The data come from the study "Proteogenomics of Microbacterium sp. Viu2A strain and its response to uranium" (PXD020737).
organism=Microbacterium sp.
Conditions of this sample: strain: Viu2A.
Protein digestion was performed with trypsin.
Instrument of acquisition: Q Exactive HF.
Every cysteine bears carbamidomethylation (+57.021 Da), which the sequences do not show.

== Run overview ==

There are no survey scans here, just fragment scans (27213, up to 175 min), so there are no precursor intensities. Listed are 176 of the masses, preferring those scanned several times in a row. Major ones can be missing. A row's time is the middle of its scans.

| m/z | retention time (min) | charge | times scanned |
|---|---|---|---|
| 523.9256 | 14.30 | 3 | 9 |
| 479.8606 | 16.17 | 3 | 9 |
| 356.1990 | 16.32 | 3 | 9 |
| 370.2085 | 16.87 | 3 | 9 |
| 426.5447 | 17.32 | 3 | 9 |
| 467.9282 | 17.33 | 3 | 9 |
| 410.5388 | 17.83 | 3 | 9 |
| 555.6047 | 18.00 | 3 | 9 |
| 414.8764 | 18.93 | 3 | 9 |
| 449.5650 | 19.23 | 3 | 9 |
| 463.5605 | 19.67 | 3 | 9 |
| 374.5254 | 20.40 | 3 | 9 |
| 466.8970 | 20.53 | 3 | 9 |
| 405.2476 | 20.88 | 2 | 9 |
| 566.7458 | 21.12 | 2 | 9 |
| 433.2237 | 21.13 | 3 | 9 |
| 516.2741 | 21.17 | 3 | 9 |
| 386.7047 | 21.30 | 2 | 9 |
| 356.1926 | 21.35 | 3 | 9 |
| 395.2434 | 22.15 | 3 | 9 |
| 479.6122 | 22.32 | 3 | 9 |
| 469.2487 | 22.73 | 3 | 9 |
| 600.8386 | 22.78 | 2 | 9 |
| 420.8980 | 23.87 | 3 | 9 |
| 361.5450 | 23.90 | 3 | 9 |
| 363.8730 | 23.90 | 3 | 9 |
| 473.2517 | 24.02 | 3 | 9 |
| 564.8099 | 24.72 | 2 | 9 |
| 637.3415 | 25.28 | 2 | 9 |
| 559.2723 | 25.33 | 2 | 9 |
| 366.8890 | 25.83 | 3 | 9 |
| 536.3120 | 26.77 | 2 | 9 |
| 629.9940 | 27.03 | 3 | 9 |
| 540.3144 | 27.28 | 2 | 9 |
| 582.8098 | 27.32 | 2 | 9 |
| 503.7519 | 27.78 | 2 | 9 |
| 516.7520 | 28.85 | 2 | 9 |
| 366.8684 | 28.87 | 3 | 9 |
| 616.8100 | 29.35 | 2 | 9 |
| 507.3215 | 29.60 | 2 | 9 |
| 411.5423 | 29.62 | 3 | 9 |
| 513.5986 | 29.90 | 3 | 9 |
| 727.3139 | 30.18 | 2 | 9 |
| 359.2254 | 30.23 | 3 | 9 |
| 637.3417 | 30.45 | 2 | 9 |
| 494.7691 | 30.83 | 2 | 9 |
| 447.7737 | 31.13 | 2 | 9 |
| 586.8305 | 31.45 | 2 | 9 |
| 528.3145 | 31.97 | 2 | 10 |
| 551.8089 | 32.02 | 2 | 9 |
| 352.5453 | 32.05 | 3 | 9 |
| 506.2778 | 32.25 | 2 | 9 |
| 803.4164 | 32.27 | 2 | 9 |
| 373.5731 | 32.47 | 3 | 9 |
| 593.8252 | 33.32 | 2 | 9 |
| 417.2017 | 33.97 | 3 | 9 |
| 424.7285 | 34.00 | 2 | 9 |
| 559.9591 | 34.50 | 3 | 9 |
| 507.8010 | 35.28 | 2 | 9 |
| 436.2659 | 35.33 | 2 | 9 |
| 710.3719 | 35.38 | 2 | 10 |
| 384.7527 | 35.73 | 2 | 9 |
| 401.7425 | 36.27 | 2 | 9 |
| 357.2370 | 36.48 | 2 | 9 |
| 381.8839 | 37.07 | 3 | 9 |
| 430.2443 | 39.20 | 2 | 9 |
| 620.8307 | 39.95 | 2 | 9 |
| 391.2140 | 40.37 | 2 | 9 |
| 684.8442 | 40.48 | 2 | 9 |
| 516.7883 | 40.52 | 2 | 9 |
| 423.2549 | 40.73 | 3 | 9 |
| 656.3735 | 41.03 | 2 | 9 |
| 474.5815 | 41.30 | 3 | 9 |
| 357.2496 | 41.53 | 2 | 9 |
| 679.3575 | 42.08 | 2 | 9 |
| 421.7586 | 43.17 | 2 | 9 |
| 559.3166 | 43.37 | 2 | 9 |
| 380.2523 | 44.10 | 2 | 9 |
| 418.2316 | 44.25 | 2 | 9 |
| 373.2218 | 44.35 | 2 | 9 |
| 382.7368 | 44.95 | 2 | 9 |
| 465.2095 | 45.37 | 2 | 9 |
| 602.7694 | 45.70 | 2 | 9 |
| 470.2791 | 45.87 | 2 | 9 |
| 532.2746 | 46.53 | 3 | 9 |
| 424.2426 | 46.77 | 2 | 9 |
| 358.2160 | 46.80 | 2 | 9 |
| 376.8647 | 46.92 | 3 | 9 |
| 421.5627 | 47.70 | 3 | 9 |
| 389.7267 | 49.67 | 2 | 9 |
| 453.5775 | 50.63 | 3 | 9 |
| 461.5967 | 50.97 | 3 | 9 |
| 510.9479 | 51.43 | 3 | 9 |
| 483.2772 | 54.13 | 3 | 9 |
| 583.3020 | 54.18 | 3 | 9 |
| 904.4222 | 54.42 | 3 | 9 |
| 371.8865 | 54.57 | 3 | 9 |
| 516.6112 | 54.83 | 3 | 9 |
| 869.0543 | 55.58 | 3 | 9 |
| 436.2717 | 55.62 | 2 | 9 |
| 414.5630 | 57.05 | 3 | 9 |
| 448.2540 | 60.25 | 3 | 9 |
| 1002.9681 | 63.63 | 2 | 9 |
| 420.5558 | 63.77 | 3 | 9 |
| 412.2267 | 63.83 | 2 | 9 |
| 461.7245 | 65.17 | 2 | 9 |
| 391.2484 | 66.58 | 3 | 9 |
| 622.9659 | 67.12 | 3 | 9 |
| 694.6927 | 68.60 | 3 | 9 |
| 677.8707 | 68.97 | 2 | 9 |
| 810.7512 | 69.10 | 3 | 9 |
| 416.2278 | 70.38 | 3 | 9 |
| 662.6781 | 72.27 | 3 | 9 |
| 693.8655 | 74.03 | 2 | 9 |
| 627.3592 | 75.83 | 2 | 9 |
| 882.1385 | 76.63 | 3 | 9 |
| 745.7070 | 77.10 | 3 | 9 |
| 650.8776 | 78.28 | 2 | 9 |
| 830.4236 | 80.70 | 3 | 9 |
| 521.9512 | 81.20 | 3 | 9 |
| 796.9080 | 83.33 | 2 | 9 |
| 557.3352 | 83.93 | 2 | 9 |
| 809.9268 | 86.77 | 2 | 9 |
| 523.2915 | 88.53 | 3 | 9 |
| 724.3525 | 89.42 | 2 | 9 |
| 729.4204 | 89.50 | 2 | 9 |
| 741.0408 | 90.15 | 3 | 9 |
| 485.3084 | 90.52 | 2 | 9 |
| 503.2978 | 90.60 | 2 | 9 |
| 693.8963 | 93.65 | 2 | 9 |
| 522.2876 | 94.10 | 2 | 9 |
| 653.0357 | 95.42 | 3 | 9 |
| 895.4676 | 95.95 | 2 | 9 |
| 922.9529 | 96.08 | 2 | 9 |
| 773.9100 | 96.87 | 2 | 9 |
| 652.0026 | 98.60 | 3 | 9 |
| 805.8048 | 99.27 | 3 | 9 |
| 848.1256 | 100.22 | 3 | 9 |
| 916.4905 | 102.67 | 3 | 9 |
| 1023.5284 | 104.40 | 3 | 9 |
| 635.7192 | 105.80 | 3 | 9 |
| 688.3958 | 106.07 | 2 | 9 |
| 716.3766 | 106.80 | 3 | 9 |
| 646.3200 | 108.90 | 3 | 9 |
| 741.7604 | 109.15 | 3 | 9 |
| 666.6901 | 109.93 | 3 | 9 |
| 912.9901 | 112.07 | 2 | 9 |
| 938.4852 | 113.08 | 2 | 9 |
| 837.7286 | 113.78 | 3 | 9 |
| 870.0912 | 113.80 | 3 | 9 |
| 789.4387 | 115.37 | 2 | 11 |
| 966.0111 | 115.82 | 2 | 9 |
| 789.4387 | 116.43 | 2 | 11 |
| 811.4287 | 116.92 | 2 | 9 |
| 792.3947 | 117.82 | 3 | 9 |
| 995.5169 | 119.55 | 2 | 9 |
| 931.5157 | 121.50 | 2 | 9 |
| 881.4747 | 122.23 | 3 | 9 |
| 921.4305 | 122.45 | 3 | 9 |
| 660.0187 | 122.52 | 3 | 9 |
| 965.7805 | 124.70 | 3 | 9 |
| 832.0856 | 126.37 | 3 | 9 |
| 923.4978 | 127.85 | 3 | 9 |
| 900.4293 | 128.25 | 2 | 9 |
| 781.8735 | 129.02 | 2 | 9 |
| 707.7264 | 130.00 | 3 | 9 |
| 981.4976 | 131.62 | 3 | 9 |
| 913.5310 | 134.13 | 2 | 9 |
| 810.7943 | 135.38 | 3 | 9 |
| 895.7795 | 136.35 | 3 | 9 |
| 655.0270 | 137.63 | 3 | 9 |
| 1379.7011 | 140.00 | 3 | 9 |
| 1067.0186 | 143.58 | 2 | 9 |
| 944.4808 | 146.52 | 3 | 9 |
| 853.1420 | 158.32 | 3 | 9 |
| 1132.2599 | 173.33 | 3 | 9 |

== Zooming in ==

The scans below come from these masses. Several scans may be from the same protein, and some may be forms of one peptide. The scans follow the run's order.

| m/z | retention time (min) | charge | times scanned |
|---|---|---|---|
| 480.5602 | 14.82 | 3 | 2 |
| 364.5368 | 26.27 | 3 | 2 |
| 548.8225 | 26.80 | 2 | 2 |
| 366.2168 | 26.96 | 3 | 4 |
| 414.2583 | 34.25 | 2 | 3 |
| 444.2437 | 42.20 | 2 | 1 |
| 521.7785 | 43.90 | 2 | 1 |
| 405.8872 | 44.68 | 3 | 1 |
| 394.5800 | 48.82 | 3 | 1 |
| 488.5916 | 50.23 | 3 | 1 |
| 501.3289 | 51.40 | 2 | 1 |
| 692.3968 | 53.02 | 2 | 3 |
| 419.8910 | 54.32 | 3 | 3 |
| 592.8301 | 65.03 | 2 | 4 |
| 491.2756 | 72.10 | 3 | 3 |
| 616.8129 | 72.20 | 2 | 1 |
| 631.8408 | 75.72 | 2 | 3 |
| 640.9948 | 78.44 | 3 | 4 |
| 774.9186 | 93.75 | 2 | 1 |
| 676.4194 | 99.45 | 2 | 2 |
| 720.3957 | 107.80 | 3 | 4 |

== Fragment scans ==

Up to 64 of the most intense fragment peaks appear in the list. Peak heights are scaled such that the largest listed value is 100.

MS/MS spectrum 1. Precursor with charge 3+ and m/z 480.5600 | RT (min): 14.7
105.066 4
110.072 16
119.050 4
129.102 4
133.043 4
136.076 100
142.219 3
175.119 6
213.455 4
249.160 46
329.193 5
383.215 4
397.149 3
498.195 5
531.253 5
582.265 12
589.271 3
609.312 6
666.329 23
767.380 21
Identified fragments:
* 175.119 = y(1)
* 383.215 = y(3)
* 609.312 = y(5)
* 666.329 = y(6)
* 767.380 = y(7)
* 582.265 = y(11)(2+)
* 249.160 = a(2)
* 397.149 = int(DSGH)
* 110.072 = immonium H
* 136.076 = immonium Y
Proposed peptide: YLDSGHTGPEHAR
Confidence: secure, 99%
Source protein: Divalent metal cation transporter (PWF71_02220, A0AAJ5VC38, Microbacterium maritypicum)

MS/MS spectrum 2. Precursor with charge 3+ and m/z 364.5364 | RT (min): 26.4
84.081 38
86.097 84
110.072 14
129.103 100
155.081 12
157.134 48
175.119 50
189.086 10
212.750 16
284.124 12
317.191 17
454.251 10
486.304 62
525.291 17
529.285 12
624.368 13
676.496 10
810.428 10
Identified fragments:
* 175.119 = y(1)
* 317.191 = y(3)
* 454.251 = y(4)
* 525.291 = y(5)
* 624.368 = y(6)
* 810.428 = y(8)
* 157.134 = a(2)
* 155.081 = int(PG)
* 284.124 = int(PGE)
* 86.097 = immonium L/I
* 110.072 = immonium H
Proposed peptide: ALPGEVAHAAR
Confidence: secure, 99%
Source protein: HTH luxR-type domain-containing protein (MLI01_23660, A0A4Y4B6N5, Microbacterium maritypicum)

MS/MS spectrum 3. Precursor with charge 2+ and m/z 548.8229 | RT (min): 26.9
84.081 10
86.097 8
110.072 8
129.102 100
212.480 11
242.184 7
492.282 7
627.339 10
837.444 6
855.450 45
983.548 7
Identified fragments:
* 627.339 = y(5)
* 855.450 = y(7)
* 983.548 = y(8)
* 492.282 = y(8)(2+)
* 242.184 = b(2)
* 837.444 = b(7)
* 129.102 = y(1)-H2O
* 84.081 = immonium K-NH3
* 86.097 = immonium L/I
* 110.072 = immonium H
Proposed peptide: IKDLTEHLK
Confidence: secure, 99%
Source protein: 30S ribosomal protein S15 (rpsO, A0ACD4B244, Microbacterium maritypicum)

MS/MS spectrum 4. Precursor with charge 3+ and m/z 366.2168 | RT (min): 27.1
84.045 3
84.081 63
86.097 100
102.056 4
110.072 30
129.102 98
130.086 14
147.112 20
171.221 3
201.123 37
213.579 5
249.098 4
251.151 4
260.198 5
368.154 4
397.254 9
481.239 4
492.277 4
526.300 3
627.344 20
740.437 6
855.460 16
The same neutral mass as scan 3, at another charge and at about the same time. The peaks in common include scan 3's y(5), y(7) and y(8)(2+).
Identified fragments:
* 147.112 = y(1)
* 260.198 = y(2)
* 397.254 = y(3)
* 526.300 = y(4)
* 627.344 = y(5)
* 740.437 = y(6)
* 855.460 = y(7)
* 492.277 = y(8)(2+)
* 129.102 = y(1)-H2O
* 130.086 = y(1)-NH3
* 251.151 = int(HL)
* 368.154 = int(TEH)
* 481.239 = int(LTEH)
* 84.045 = immonium E-H2O
* 84.081 = immonium K-NH3
* 86.097 = immonium L/I
* 102.056 = immonium E
* 110.072 = immonium H
Proposed peptide: IKDLTEHLK
Confidence: secure, 99%
Source protein: 30S ribosomal protein S15 (rpsO, A0ACD4B244, Microbacterium maritypicum)

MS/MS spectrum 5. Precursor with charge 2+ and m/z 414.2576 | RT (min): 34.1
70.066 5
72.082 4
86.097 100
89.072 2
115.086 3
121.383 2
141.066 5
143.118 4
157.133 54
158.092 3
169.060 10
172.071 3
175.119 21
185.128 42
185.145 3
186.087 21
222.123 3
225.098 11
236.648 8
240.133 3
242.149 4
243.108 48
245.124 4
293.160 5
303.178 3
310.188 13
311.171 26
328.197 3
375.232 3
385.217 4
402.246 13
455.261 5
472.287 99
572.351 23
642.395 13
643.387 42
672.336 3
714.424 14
Identified fragments:
* 175.119 = y(1)
* 303.178 = y(2)
* 402.246 = y(3)
* 572.351 = y(5)
* 643.387 = y(6)
* 714.424 = y(7)
* 185.128 = b(2)
* 158.092 = y(1)-NH3
* 385.217 = y(3)-NH3
* 157.133 = a(2)
* 242.149 = int(AGL)
* 72.082 = immonium V
* 86.097 = immonium L/I
Proposed peptide: LAAGLVQR
Confidence: secure, 99%
Source protein: D-inositol 3-phosphate glycosyltransferase (F6W70_00955, A0AAD3X2S0, Microbacterium maritypicum)
Probable second peptide in the scan: ANGIPLSR [z=2] - b(2) 186.087, b(3) 243.108, y(3) 375.232, y(4) 472.287, y(6) 642.395

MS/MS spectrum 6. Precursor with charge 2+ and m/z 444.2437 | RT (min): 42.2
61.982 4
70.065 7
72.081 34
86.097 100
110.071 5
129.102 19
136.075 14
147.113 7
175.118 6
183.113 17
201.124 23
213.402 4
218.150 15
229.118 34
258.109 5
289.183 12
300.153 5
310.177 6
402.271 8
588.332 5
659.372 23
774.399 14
Identified fragments:
* 147.113 = y(1)
* 218.150 = y(2)
* 289.183 = y(3)
* 402.271 = y(4)
* 588.332 = y(6)
* 659.372 = y(7)
* 774.399 = y(8)
* 229.118 = b(2)
* 300.153 = b(3)
* 129.102 = y(1)-H2O
* 201.124 = a(2)
* 258.109 = int(DAA)
* 86.097 = immonium L/I
Proposed peptide: LDAADLAAK
Confidence: secure, 99%
Source protein: Glutamyl-tRNA(Gln) amidotransferase subunit A (gatA, A0AAD3X4W2, Microbacterium maritypicum)

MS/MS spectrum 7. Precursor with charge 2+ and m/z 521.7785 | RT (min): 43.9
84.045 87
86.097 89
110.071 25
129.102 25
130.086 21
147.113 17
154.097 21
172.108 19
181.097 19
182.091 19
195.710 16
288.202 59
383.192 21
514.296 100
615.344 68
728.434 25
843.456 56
Identified fragments:
* 288.202 = y(2)
* 514.296 = y(4)
* 615.344 = y(5)
* 728.434 = y(6)
* 843.456 = y(7)
* 182.091 = b(2)-H2O
* 172.108 = a(2)
* 84.045 = immonium E-H2O
* 86.097 = immonium L/I
Proposed peptide: QADITPELR
Confidence: secure, 99%
Source protein: Glutamate synthase (MLI01_18760, A0A4Y4B5C8, Microbacterium maritypicum)

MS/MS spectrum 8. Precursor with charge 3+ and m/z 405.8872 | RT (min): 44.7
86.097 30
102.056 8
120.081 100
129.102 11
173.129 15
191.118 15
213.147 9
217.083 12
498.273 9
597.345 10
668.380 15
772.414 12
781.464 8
Identified fragments:
* 498.273 = y(4)
* 597.345 = y(5)
* 668.380 = y(6)
* 781.464 = y(7)
* 191.118 = a(2)
* 217.083 = int(SE)
* 86.097 = immonium L/I
* 102.056 = immonium E
* 120.081 = immonium F
Proposed peptide: FASELAVVHSR
Confidence: probable, 90%
Source protein: Glutamate synthase (MLI01_18760, A0A4Y4B5C8, Microbacterium maritypicum)

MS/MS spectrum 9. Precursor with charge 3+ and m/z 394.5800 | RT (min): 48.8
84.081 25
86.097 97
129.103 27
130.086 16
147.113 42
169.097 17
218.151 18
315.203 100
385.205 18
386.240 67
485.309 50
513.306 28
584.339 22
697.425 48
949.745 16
Identified fragments:
* 147.113 = y(1)
* 218.151 = y(2)
* 315.203 = y(3)
* 386.240 = y(4)
* 485.309 = y(5)
* 513.306 = b(5)
* 584.339 = b(6)
* 697.425 = b(7)
* 129.103 = y(1)-H2O
* 130.086 = y(1)-NH3
* 169.097 = int(AP)
* 84.081 = immonium K-NH3
* 86.097 = immonium L/I
Proposed peptide: KAELAALVAPAK
Confidence: secure, 99%
Source protein: Ribosome-binding ATPase YchF (ychF, A0AAD3X3V4, Microbacterium maritypicum)

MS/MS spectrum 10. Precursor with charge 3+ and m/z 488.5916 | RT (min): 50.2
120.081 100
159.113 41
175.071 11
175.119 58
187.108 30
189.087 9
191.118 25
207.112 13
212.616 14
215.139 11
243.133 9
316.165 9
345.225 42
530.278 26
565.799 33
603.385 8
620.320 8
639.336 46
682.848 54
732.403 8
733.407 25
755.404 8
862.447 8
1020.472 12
Identified fragments:
* 175.119 = y(1)
* 345.225 = y(3)
* 530.278 = y(10)(2+)
* 565.799 = y(11)(2+)
* 639.336 = y(12)(2+)
* 682.848 = y(13)(2+)
* 187.108 = b(2)
* 316.165 = b(3)-H2O
* 159.113 = a(2)
* 120.081 = immonium F
Proposed peptide: VSFASEAGRVDAVR
Confidence: probable, 90%
Source protein: ABC transporter ATP-binding protein (F6W70_09615, A0AAD4A036, Microbacterium maritypicum)

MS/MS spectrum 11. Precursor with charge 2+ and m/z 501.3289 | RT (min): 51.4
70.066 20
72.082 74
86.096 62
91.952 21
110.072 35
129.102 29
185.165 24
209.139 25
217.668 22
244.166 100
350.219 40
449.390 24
Identified fragments:
* 244.166 = y(2)
* 350.219 = b(3)
* 129.102 = y(1)-H2O
* 185.165 = a(2)
* 70.066 = immonium P
* 72.082 = immonium V
* 86.096 = immonium L/I
* 110.072 = immonium H
Proposed peptide: VLHVPIVPK
Confidence: probable, 90%
Source protein: ABC transporter substrate-binding protein (NMQ05_01785, A0ACD4B7I7, Microbacterium maritypicum)

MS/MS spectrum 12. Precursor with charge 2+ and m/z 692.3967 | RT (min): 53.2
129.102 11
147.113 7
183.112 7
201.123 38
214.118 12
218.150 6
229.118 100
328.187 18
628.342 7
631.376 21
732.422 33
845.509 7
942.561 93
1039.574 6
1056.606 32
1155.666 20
Identified fragments:
* 147.113 = y(1)
* 218.150 = y(2)
* 631.376 = y(6)
* 732.422 = y(7)
* 845.509 = y(8)
* 942.561 = y(9)
* 1056.606 = y(10)
* 1155.666 = y(11)
* 229.118 = b(2)
* 328.187 = b(3)
* 129.102 = y(1)-H2O
* 1039.574 = y(10)-NH3
* 201.123 = a(2)
* 214.118 = int(VN)
Proposed peptide: VEVNPLTGIDKAK
Confidence: secure, 99%
Source protein: Succinate--CoA ligase [ADP-forming] subunit beta (sucC, A0AAD3X1V0, Microbacterium maritypicum)

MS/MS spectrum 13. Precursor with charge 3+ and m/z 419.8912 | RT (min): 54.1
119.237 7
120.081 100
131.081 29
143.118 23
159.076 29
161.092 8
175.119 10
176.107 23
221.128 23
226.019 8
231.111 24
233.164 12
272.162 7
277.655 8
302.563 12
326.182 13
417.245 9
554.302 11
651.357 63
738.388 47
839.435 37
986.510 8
Identified fragments:
* 175.119 = y(1)
* 417.245 = y(3)
* 554.302 = y(4)
* 277.655 = y(4)(2+)
* 651.357 = y(5)
* 326.182 = y(5)(2+)
* 738.388 = y(6)
* 839.435 = y(7)
* 986.510 = y(8)
* 159.076 = b(2)
* 272.162 = b(3)
* 131.081 = a(2)
* 120.081 = immonium F
Proposed peptide: TGLFTSPHLER
Confidence: secure, 99%
Source protein: tetrahydrofolate synthase (F6W70_09865, A0AAD3X5H5, Microbacterium maritypicum)

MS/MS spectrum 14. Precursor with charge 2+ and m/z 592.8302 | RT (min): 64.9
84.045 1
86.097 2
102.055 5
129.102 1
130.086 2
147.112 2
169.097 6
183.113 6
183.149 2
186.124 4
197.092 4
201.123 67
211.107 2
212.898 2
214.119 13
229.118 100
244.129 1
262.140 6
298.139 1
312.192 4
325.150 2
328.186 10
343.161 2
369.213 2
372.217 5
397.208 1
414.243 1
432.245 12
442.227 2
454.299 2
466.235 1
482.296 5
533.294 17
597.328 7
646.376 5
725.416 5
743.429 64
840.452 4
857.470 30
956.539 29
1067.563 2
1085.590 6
Against scan 12, the neutral mass is about 199.13 Da lighter. The peaks in common include scan 12's b(2), b(3) and y(1). Moved by the same mass: scan 12's y(6) to 432.245 (y(4) here), y(7) to 533.294 (y(5) here), y(8) to 646.376 (y(6) here), y(9) to 743.429 (y(7) here), y(10) to 857.470 (y(8) here).
Identified fragments:
* 147.112 = y(1)
* 262.140 = y(2)
* 432.245 = y(4)
* 533.294 = y(5)
* 646.376 = y(6)
* 743.429 = y(7)
* 372.217 = y(7)(2+)
* 857.470 = y(8)
* 956.539 = y(9)
* 1085.590 = y(10)
* 229.118 = b(2)
* 328.186 = b(3)
* 442.227 = b(4)
* 129.102 = y(1)-H2O
* 130.086 = y(1)-NH3
* 244.129 = y(2)-H2O
* 725.416 = y(7)-H2O
* 840.452 = y(8)-NH3
* 1067.563 = y(10)-H2O
* 211.107 = b(2)-H2O
* 201.123 = a(2)
* 186.124 = int(VN-CO)
* 214.119 = int(VN)
* 312.192 = int(PLT)
* 325.150 = int(EVN-H2O)
* 343.161 = int(EVN)
* 369.213 = int(PLTG)
* 482.296 = int(PLTGI)
* 84.045 = immonium E-H2O
* 86.097 = immonium L/I
* 102.055 = immonium E
Proposed peptide: VEVNPLTGIDK
Confidence: secure, 99%
Source protein: Succinate--CoA ligase [ADP-forming] subunit beta (sucC, A0AAD3X1V0, Microbacterium maritypicum)

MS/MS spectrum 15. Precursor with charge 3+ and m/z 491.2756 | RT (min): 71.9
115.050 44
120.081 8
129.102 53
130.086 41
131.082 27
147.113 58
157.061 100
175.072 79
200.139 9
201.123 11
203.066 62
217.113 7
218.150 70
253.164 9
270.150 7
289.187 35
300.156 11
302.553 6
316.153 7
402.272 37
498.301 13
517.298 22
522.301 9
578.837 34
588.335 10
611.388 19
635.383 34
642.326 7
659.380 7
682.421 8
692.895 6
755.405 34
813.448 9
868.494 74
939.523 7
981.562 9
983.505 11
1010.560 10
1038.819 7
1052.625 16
Against scan 6, this peptide measures about 584.33 Da heavier. Recurring here: scan 6's y(1), y(2), y(3), y(4), y(6) and y(7). Moved by the same mass: scan 6's b(2) to 813.448 (b(7) here).
Identified fragments:
* 147.113 = y(1)
* 218.150 = y(2)
* 289.187 = y(3)
* 402.272 = y(4)
* 517.298 = y(5)
* 588.335 = y(6)
* 659.380 = y(7)
* 522.301 = y(10)(2+)
* 578.837 = y(11)(2+)
* 635.383 = y(12)(2+)
* 692.895 = y(13)(2+)
* 203.066 = b(2)
* 316.153 = b(3)
* 813.448 = b(7)
* 129.102 = y(1)-H2O
* 130.086 = y(1)-NH3
* 200.139 = y(2)-H2O
* 201.123 = y(2)-NH3
* 175.072 = a(2)
* 300.156 = int(LDA)
* 498.301 = int(DIIR)
Proposed peptide: SDIIRLDAADLAAK
Confidence: secure, 99%
Source protein: Glutamyl-tRNA(Gln) amidotransferase subunit A (gatA, A0AAD3X4W2, Microbacterium maritypicum)

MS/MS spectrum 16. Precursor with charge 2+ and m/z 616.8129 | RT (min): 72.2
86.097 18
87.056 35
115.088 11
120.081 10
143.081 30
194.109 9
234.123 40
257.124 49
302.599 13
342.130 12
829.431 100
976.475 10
Identified fragments:
* 829.431 = y(7)
* 143.081 = b(2)
* 257.124 = b(3)
* 115.088 = a(2)
* 342.130 = int(PED)
* 86.097 = immonium L/I
* 87.056 = immonium N
* 120.081 = immonium F
Proposed peptide: AANFPEDLVEK
Confidence: probable, 90%
Source protein: Succinate--CoA ligase [ADP-forming] subunit beta (sucC, A0AAD3X1V0, Microbacterium maritypicum)

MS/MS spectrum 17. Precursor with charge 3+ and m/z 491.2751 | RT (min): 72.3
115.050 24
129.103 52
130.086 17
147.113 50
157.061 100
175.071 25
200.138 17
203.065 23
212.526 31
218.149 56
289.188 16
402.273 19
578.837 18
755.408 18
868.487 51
Same precursor as scan 15 and at about the same time. Recurring here: that scan's b(2), y(1), y(2), y(3), y(4) and y(11)(2+).
Identified fragments:
* 147.113 = y(1)
* 218.149 = y(2)
* 289.188 = y(3)
* 402.273 = y(4)
* 578.837 = y(11)(2+)
* 203.065 = b(2)
* 129.103 = y(1)-H2O
* 130.086 = y(1)-NH3
* 200.138 = y(2)-H2O
* 175.071 = a(2)
Proposed peptide: SDIIRLDAADLAAK
Confidence: probable, 90%
Source protein: Glutamyl-tRNA(Gln) amidotransferase subunit A (gatA, A0AAD3X4W2, Microbacterium maritypicum)

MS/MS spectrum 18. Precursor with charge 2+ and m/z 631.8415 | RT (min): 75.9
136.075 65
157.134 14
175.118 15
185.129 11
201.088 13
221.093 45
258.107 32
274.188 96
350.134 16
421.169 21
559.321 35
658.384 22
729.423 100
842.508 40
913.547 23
Identified fragments:
* 175.118 = y(1)
* 274.188 = y(2)
* 559.321 = y(5)
* 658.384 = y(6)
* 729.423 = y(7)
* 842.508 = y(8)
* 913.547 = y(9)
* 221.093 = b(2)
* 350.134 = b(3)
* 421.169 = b(4)
* 157.134 = int(AI-CO)
* 185.129 = int(AI)
* 201.088 = int(EA)
* 258.107 = int(GEA)
* 136.075 = immonium Y
Proposed peptide: YGEAIAVGLDVR
Confidence: secure, 99%
Source protein: 1-(5-phosphoribosyl)-5-[(5-phosphoribosylamino)methylideneamino] imidazole-4-carboxamide isomerase (hisA, A0A4Y4B3E9, Microbacterium maritypicum)

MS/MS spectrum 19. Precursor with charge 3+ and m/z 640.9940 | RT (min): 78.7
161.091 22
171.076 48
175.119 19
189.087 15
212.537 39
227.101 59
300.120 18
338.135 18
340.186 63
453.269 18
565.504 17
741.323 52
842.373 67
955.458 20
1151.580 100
Identified fragments:
* 175.119 = y(1)
* 741.323 = y(7)
* 842.373 = y(8)
* 955.458 = y(9)
* 1151.580 = y(11)
* 189.087 = b(2)
* 171.076 = b(2)-H2O
* 300.120 = b(3)-H2O
* 161.091 = a(2)
* 227.101 = int(EP)
* 340.186 = int(PEL)
* 453.269 = int(PELL)
Proposed peptide: TSEPELLPVLTGGGEEHR
Confidence: probable, 90%
Source protein: ABC transporter ATP-binding protein (F6W70_09615, A0AAD4A036, Microbacterium maritypicum)

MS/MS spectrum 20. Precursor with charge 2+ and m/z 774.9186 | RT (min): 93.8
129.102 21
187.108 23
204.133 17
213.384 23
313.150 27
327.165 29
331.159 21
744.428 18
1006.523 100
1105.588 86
Identified fragments:
* 204.133 = y(2)
* 744.428 = y(7)
* 1006.523 = y(9)
* 1105.588 = y(10)
* 187.108 = b(2)
* 331.159 = b(4)
* 129.102 = y(1)-H2O
* 313.150 = b(4)-H2O
Proposed peptide: VSGSIVFDGQELLGK
Confidence: probable, 90%
Source protein: ABC transporter ATP-binding protein (F6W70_09615, A0AAD4A036, Microbacterium maritypicum)

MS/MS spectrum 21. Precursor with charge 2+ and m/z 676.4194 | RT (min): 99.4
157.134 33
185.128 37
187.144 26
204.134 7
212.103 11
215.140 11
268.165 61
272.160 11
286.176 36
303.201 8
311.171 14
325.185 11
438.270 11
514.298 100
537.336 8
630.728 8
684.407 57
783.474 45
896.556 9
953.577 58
Identified fragments:
* 204.134 = y(2)
* 303.201 = y(3)
* 514.298 = y(5)
* 684.407 = y(7)
* 783.474 = y(8)
* 896.556 = y(9)
* 953.577 = y(10)
* 185.128 = b(2)
* 286.176 = b(3)
* 268.165 = b(3)-H2O
* 438.270 = b(5)-H2O
* 157.134 = a(2)
* 187.144 = int(LT-CO)
* 212.103 = int(PN)
* 215.140 = int(LT)
* 272.160 = int(TIG)
* 311.171 = int(PNV)
* 325.185 = int(LPN)
Proposed peptide: ALTIGIVGLPNVGK
Confidence: secure, 99%
Source protein: Ribosome-binding ATPase YchF (ychF, A0AAD3X3V4, Microbacterium maritypicum)

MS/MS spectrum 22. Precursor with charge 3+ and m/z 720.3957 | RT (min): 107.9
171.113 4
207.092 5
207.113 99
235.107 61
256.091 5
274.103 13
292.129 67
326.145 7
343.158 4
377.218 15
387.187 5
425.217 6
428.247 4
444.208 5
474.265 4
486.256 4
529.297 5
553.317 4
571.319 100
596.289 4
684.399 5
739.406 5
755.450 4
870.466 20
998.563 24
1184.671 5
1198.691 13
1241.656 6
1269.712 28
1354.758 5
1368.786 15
Identified fragments:
* 474.265 = y(5)
* 571.319 = y(6)
* 684.399 = y(7)
* 755.450 = y(8)
* 870.466 = y(9)
* 998.563 = y(10)
* 1198.691 = y(12)
* 1269.712 = y(13)
* 1368.786 = y(14)
* 235.107 = b(2)
* 292.129 = b(3)
* 207.113 = a(2)
* 171.113 = int(GL)
* 256.091 = int(GDT-H2O)
* 274.103 = int(GDT)
* 326.145 = int(PGGN)
* 343.158 = int(GLGD)
* 387.187 = int(LGDT)
* 428.247 = int(KDAI)
Proposed peptide: YAGLGDTIVATVKDAIPGGNVK
Confidence: secure, 99%
Source protein: 50S ribosomal protein L14 (rplN, A0ACD4B3V3, Microbacterium maritypicum)

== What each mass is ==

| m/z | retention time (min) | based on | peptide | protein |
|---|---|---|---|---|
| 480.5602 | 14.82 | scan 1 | YLDSGHTGPEHAR | Divalent metal cation transporter (A0AAJ5VC38) |
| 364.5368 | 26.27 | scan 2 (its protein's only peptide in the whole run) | ALPGEVAHAAR | HTH luxR-type domain-containing protein (A0A4Y4B6N5) (rests on one peptide) |
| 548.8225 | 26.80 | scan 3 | IKDLTEHLK | rpsO |
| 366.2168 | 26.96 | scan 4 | IKDLTEHLK | rpsO |
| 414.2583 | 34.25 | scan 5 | LAAGLVQR | D-inositol 3-phosphate glycosyltransferase (A0AAD3X2S0) |
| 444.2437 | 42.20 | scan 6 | LDAADLAAK | gatA |
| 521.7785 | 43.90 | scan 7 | QADITPELR | Glutamate synthase (A0A4Y4B5C8) |
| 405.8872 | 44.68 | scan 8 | FASELAVVHSR | Glutamate synthase (A0A4Y4B5C8) |
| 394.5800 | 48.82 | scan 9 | KAELAALVAPAK | ychF |
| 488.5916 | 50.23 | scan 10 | VSFASEAGRVDAVR | ABC transporter ATP-binding protein (A0AAD4A036) |
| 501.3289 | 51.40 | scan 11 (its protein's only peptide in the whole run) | VLHVPIVPK | ABC transporter substrate-binding protein (A0ACD4B7I7) (rests on one peptide) |
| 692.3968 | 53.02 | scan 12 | VEVNPLTGIDKAK | sucC |
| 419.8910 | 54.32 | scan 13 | TGLFTSPHLER | tetrahydrofolate synthase (A0AAD3X5H5) |
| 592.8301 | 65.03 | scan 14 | VEVNPLTGIDK | sucC |
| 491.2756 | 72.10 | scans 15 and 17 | SDIIRLDAADLAAK | gatA |
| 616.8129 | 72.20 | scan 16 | AANFPEDLVEK | sucC |
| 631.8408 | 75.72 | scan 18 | YGEAIAVGLDVR | hisA |
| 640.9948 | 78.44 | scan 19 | TSEPELLPVLTGGGEEHR | ABC transporter ATP-binding protein (A0AAD4A036) |
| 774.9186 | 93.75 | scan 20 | VSGSIVFDGQELLGK | ABC transporter ATP-binding protein (A0AAD4A036) |
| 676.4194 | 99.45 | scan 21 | ALTIGIVGLPNVGK | ychF |
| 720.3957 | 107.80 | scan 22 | YAGLGDTIVATVKDAIPGGNVK | rplN |

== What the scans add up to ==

- Scans 6, 15 and 17: 2 peptides of Glutamyl-tRNA(Gln) amidotransferase subunit A (gatA, A0AAD3X4W2, Microbacterium maritypicum). These scans cover residues 2-15 of its 505 residues.
- Scans 7 and 8: 2 peptides of Glutamate synthase (MLI01_18760, A0A4Y4B5C8, Microbacterium maritypicum). These scans cover residues 225-235 and 330-338 of its 1525 residues.
- Scans 9 and 21: 2 peptides of Ribosome-binding ATPase YchF (ychF, A0AAD3X3V4, Microbacterium maritypicum). These scans cover residues 2-15 and 215-226 of its 357 residues.
- Scans 10, 19 and 20: 3 peptides of ABC transporter ATP-binding protein (F6W70_09615, A0AAD4A036, Microbacterium maritypicum). These scans cover residues 12-25, 64-78 and 300-317 of its 642 residues.
- Scans 12, 14 and 16: 3 peptides of Succinate--CoA ligase [ADP-forming] subunit beta (sucC, A0AAD3X1V0, Microbacterium maritypicum). These scans cover residues 139-151 and 158-168 of its 388 residues.